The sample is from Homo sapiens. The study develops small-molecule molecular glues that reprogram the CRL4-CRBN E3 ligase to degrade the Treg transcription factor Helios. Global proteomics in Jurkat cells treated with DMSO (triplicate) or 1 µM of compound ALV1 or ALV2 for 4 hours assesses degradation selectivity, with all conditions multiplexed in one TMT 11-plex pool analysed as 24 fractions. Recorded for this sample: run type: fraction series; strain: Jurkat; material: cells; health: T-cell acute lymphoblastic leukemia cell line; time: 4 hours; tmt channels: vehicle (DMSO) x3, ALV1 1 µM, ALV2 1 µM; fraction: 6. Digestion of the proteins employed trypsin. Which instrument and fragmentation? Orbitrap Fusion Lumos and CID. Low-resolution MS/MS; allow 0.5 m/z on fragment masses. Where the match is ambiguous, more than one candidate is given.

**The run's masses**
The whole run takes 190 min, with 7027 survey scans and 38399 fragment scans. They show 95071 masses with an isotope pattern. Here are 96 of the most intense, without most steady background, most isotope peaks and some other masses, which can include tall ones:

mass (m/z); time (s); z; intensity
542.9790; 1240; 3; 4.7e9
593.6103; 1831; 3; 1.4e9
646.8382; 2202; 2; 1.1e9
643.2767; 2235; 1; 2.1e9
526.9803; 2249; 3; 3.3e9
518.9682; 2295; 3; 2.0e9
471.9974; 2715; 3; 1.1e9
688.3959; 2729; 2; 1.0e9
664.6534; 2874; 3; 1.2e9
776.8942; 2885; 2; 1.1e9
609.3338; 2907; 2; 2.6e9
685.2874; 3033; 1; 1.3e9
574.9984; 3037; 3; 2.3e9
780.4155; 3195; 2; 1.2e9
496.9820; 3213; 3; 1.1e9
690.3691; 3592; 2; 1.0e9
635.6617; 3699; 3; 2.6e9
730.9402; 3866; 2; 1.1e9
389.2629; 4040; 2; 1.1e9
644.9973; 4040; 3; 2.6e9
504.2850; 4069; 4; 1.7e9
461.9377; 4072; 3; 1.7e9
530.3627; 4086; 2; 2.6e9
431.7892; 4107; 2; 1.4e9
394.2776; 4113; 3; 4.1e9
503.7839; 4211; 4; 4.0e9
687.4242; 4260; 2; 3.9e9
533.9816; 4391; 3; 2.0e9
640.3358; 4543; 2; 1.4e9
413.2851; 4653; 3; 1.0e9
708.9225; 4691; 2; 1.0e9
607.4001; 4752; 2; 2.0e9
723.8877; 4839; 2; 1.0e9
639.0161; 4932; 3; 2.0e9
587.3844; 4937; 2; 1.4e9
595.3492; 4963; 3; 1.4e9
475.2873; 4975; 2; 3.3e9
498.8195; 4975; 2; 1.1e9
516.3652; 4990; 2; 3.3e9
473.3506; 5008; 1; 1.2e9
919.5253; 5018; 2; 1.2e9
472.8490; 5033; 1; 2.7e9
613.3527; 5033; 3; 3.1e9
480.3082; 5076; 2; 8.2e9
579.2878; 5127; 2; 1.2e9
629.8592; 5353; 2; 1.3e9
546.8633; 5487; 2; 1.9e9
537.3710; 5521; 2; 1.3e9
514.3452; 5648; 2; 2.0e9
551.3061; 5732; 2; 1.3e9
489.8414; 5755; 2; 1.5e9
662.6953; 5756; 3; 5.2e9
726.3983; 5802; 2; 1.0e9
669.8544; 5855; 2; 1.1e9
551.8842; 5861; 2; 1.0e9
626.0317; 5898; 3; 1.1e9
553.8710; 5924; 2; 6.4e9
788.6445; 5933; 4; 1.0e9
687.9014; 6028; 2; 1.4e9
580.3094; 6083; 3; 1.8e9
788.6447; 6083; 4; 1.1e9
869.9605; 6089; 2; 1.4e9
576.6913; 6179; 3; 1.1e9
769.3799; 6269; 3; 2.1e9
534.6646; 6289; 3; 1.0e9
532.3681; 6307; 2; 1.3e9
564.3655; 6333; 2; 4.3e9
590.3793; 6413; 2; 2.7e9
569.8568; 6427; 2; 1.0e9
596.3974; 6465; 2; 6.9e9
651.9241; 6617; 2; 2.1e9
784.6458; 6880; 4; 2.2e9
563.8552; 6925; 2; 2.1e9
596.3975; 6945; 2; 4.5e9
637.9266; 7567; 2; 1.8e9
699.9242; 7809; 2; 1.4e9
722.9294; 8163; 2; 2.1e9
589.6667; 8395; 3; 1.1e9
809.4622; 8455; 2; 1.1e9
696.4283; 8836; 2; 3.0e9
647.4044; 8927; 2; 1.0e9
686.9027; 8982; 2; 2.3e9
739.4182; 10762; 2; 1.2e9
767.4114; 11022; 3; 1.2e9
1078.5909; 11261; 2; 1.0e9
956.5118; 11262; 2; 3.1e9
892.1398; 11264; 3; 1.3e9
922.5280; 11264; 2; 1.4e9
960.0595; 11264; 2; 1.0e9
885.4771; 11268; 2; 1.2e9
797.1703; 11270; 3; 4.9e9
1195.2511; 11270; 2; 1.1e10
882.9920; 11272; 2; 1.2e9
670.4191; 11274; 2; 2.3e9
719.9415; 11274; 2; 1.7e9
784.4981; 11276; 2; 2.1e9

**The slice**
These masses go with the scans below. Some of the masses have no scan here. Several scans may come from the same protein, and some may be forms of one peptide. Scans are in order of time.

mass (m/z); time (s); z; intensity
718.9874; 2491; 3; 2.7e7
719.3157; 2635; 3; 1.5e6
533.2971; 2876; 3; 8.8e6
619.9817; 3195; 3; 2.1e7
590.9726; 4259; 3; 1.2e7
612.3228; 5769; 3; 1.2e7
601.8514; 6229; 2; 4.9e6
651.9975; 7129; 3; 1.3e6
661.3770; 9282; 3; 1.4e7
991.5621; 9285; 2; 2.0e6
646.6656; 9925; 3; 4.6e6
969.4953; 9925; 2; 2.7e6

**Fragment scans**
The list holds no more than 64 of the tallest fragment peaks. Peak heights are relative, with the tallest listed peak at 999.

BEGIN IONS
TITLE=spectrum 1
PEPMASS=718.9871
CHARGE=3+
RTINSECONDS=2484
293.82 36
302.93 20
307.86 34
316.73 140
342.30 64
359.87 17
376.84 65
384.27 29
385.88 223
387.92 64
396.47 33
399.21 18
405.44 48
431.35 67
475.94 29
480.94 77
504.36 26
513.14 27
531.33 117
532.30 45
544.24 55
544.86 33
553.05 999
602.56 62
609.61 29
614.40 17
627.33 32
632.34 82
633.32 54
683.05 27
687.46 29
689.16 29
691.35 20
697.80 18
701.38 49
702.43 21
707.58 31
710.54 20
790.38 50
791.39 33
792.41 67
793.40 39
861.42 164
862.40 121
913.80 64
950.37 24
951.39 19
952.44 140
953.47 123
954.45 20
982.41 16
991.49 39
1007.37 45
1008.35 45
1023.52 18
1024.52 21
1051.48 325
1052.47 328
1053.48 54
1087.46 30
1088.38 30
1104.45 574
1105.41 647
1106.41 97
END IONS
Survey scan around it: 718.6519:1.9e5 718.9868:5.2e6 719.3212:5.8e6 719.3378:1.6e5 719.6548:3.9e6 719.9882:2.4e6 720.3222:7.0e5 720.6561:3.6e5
Proposed peptide: [TMT6plex]-PGFTC[Carbamidomethyl]C[Carbamidomethyl]VPGC[Carbamidomethyl]YNNSHR (confidence 99%)
Source protein: THAP domain-containing protein 11 (THAP11, Q96EK4)
Fragment assignments:
  316.73 b4^2
  384.27 b2
  399.21 y3
  504.36 y8^2
  531.33 b3
  532.30 b3 isotope
  553.05 y9^2
  627.33 y5
  632.34 b4
  790.38 y6
  791.39 y6 isotope
  792.41 b5
  793.40 b5 isotope
  950.37 y7
  951.39 y7 isotope
  952.44 b6
  1007.37 y8
  1051.48 b7
  1087.46 y9-17
  1104.45 y9

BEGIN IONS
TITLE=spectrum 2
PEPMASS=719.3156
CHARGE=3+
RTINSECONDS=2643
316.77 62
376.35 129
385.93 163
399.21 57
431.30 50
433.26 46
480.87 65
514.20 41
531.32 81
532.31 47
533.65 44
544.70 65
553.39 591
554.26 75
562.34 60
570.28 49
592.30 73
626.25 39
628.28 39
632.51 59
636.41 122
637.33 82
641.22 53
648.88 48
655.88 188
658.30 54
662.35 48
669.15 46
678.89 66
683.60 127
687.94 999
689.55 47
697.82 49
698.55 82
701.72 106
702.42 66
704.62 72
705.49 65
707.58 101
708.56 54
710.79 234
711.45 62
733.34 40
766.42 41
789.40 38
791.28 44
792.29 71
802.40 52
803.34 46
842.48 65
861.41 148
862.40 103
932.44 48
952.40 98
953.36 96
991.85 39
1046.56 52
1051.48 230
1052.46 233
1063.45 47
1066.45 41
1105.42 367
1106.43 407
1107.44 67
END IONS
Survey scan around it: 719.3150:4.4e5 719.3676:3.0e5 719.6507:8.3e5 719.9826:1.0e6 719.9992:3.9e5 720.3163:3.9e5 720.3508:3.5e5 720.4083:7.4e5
Relative to scan 1, the neutral mass is about 0.99 Da heavier. Shared peaks include that scan's b3, b5, b6, b7, y3 and y9^2.
Proposed peptide: [TMT6plex]-PGFTC[Carbamidomethyl]C[Carbamidomethyl]VPGC[Carbamidomethyl]YNN[Deamidated]SHR (confidence 90%); [TMT6plex]-PGFTC[Carbamidomethyl]C[Carbamidomethyl]VPGC[Carbamidomethyl]YN[Deamidated]NSHR (confidence 5%)
Source protein: THAP domain-containing protein 11 (THAP11, Q96EK4)
Fragment assignments (top candidate):
  399.21 y3
  514.20 y4
  531.32 b3
  553.39 y9^2
  628.28 y5
  683.60 b10^2
  791.28 y6
  792.29 b5
  952.40 b6
  1051.48 b7
  1105.42 y9

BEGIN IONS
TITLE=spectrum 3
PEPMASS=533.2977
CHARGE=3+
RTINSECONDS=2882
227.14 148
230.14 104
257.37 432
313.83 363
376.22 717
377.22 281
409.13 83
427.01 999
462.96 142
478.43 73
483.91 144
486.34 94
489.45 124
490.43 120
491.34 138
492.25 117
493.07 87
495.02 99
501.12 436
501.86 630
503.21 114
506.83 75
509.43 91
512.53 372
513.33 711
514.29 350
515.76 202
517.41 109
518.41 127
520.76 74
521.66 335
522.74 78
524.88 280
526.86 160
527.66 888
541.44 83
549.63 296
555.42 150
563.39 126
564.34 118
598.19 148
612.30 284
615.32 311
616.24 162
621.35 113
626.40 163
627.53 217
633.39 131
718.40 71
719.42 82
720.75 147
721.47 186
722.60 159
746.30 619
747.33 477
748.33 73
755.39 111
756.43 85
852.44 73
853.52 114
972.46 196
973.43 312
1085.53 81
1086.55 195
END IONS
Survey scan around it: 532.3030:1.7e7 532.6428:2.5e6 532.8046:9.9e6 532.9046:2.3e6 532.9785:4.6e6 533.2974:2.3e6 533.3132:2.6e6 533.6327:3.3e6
Proposed peptide: [TMT6plex]-GVDNMPELHK[TMT6plex] (confidence 99%)
Source protein: PR domain zinc finger protein 2 (PRDM2, Q13029)
Fragment assignments:
  257.37 y2^2
  313.83 y3^2
  376.22 y1
  427.01 y5^2
  513.33 y2
  527.66 precursor-18^3
  549.63 y7^2
  612.30 b9^2
  615.32 b4
  616.24 b4 isotope
  626.40 y3
  718.40 a5
  746.30 b5
  755.39 y4
  852.44 y5
  972.46 b7
  1085.53 b8

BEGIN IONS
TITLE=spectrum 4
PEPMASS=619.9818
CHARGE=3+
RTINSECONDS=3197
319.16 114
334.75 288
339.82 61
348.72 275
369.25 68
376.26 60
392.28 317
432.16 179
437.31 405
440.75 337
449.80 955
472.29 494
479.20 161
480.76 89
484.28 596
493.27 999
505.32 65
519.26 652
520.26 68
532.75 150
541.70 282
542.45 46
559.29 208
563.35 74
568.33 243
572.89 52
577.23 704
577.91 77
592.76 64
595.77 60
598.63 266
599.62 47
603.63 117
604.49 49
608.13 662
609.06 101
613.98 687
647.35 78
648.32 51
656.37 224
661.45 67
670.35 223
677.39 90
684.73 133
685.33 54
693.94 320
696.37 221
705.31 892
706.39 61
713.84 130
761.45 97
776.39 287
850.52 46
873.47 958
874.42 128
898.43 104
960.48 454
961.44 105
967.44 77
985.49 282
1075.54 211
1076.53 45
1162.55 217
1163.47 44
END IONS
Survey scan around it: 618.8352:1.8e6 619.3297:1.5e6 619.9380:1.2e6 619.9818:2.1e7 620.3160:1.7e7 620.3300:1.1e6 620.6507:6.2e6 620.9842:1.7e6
Proposed peptide: [TMT6plex]-LESHSDSPAWSLSGR (confidence 99%)
Source protein: PR domain zinc finger protein 2 (PRDM2, Q13029)
Fragment assignments:
  319.16 y3
  348.72 b4^2
  392.28 b5^2
  432.16 y4
  437.31 y8^2
  449.80 b6^2
  472.29 b2
  480.76 y9^2
  484.28 b7-18^2
  493.27 b7^2
  519.26 y5
  520.26 y5 isotope
  532.75 b8-18^2
  541.70 b8^2
  559.29 b3
  568.33 b9-18^2
  572.89 y11-18^2
  577.23 b9^2
  613.98 precursor-18^3
  661.45 b10-18^2
  670.35 b10^2
  693.94 y13^2
  696.37 b4
  705.31 y6
  706.39 y6 isotope
  713.84 b11^2
  761.45 b12-18^2
  776.39 y7
  873.47 y8
  874.42 y8 isotope
  898.43 b6
  960.48 y9
  961.44 y9 isotope
  967.44 b7-18
  985.49 b7
  1075.54 y10
  1076.53 y10 isotope
  1162.55 y11
  1163.47 y11 isotope

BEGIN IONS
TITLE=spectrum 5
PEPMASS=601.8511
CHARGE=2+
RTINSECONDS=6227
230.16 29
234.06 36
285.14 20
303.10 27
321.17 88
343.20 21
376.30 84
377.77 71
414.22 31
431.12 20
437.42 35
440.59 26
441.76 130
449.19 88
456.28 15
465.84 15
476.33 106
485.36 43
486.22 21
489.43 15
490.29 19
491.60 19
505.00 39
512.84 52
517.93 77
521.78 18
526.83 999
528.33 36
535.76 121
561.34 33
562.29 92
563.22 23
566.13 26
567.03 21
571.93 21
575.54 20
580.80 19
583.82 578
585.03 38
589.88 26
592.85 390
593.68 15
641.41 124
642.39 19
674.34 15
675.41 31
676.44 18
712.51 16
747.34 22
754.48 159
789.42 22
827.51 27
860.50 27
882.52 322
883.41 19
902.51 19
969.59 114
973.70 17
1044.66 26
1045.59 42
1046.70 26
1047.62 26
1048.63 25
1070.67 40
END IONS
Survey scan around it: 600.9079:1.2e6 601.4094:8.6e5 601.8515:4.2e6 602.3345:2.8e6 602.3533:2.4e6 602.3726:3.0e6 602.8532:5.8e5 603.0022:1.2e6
Proposed peptide: [TMT6plex]-ALNILQSTN (confidence 99%)
Source protein: Replication factor C subunit 5 (RFC5, P40937)
Fragment assignments:
  234.06 y2
  303.10 y3-18
  321.17 y3
  414.22 b2
  431.12 y4-18
  449.19 y4
  528.33 b3
  562.29 y5
  563.22 y5 isotope
  592.85 precursor-18^2
  641.41 b4
  642.39 b4 isotope
  675.41 y6
  676.44 y6 isotope
  754.48 b5
  789.42 y7
  882.52 b6
  883.41 b6 isotope
  969.59 b7
  1070.67 b8

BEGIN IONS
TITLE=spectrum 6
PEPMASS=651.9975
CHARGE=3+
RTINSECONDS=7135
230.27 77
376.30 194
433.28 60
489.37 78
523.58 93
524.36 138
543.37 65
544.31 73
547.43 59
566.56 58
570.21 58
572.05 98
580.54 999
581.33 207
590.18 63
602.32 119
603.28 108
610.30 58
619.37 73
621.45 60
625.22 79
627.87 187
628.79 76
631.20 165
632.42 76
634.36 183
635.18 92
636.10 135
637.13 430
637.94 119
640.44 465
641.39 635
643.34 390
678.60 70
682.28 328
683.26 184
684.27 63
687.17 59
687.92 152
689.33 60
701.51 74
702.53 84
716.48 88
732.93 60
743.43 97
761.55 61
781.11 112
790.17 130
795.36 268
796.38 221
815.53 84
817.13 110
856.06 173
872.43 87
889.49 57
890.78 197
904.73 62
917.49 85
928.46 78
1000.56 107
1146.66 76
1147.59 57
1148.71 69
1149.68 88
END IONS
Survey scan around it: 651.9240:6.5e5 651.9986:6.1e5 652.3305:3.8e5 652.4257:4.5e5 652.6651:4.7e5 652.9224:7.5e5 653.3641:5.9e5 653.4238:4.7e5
Proposed peptide: [TMT6plex]-VASGIC[Carbamidomethyl]DNLLTC[Carbamidomethyl]VM[Oxidation]R (confidence 90%)
Source protein: Phosphopantothenoylcysteine decarboxylase (PPCDC, Q96CD2)
Fragment assignments:
  523.58 b8^2
  544.31 b4
  580.54 b9^2
  627.87 b10-18^2
  637.13 b10^2
  682.28 y5
  683.26 y5 isotope
  795.36 y6
  817.13 b13^2
  890.78 b14^2

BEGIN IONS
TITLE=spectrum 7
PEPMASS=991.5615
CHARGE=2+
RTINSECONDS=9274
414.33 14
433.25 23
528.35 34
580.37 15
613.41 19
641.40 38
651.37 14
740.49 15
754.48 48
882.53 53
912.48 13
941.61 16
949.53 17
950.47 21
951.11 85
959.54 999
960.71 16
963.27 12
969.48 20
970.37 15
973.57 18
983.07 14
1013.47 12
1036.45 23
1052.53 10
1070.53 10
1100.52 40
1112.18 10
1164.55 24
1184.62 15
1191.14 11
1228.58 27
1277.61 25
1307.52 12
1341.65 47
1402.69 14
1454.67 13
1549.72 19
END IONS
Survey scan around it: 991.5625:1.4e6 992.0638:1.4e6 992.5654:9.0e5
Compared with scan 5, the neutral mass is about 779.42 Da heavier. Recurring here: that scan's b3, b4, b5 and b6. Moved by the same mass: that scan's y3 to 1100.52 (y8 here), y4 to 1228.58 (y9 here), y5 to 1341.65 (y10 here).
Proposed peptide: [TMT6plex]-ALNILQSTNM[Oxidation]AFGK[TMT6plex] (confidence 99%)
Source protein: Replication factor C subunit 5 (RFC5, P40937)
Fragment assignments:
  433.25 y2
  528.35 b3
  580.37 y3
  641.40 b4
  651.37 y4
  754.48 b5
  882.53 b6
  912.48 y6
  1100.52 y8
  1184.62 b9
  1228.58 y9
  1341.65 y10
  1402.69 b11

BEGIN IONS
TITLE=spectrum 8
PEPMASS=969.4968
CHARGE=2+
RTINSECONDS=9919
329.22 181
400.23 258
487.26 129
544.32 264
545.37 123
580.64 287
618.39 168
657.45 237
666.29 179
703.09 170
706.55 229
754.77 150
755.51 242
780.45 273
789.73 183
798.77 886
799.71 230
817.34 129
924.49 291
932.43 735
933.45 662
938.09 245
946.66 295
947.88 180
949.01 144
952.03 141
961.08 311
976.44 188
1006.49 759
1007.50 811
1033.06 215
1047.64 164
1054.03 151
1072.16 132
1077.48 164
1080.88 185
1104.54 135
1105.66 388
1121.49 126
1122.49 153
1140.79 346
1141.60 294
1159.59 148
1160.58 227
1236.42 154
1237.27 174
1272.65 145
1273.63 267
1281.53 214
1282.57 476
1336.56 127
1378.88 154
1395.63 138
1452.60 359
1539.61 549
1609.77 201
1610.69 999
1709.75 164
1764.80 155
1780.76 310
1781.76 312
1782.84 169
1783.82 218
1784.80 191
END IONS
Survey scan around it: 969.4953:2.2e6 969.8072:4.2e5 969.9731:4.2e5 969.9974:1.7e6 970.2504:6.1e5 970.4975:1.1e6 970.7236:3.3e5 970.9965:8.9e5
Proposed peptide: [TMT6plex]-VASGIC[Carbamidomethyl]DNLLTC[Carbamidomethyl]VMR (confidence 99%)
Source protein: Phosphopantothenoylcysteine decarboxylase (PPCDC, Q96CD2)
Fragment assignments:
  329.22 b1
  400.23 b2
  487.26 b3
  544.32 b4
  545.37 b4 isotope
  657.45 b5
  666.29 y5
  817.34 b6
  932.43 b7
  1006.49 y8
  1104.54 y9-17
  1121.49 y9
  1159.59 b9
  1272.65 b10
  1281.53 y10
  1609.77 y14

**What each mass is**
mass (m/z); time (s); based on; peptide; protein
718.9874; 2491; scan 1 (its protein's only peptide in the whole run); [TMT6plex]-PGFTC[Carbamidomethyl]C[Carbamidomethyl]VPGC[Carbamidomethyl]YNNSHR; THAP11 (rests on one peptide)
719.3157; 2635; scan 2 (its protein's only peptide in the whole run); [TMT6plex]-PGFTC[Carbamidomethyl]C[Carbamidomethyl]VPGC[Carbamidomethyl]YNN[Deamidated]SHR (site uncertain); THAP11 (rests on one peptide)
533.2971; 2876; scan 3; [TMT6plex]-GVDNMPELHK[TMT6plex]; PRDM2
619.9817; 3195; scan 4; [TMT6plex]-LESHSDSPAWSLSGR; PRDM2
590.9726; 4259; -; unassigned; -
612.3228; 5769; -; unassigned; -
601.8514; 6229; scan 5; [TMT6plex]-ALNILQSTN; RFC5
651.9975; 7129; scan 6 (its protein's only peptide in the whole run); [TMT6plex]-VASGIC[Carbamidomethyl]DNLLTC[Carbamidomethyl]VM[Oxidation]R; PPCDC (rests on one peptide)
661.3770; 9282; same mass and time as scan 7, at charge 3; [TMT6plex]-ALNILQSTNM[Oxidation]AFGK[TMT6plex]; RFC5
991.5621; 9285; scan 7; [TMT6plex]-ALNILQSTNM[Oxidation]AFGK[TMT6plex]; RFC5
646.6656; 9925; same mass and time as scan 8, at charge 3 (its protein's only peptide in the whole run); [TMT6plex]-VASGIC[Carbamidomethyl]DNLLTC[Carbamidomethyl]VMR; PPCDC (rests on one peptide)
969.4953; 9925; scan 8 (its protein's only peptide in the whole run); [TMT6plex]-VASGIC[Carbamidomethyl]DNLLTC[Carbamidomethyl]VMR; PPCDC (rests on one peptide)

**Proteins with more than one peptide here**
- Scans 3 and 4: 2 peptides of PR domain zinc finger protein 2 (PRDM2, Q13029). These scans cover residues 775-789 and 1341-1350 of its 1718 residues.
- Scans 5 and 7: 2 peptides of Replication factor C subunit 5 (RFC5, P40937). These scans cover residues 216-229 of its 340 residues.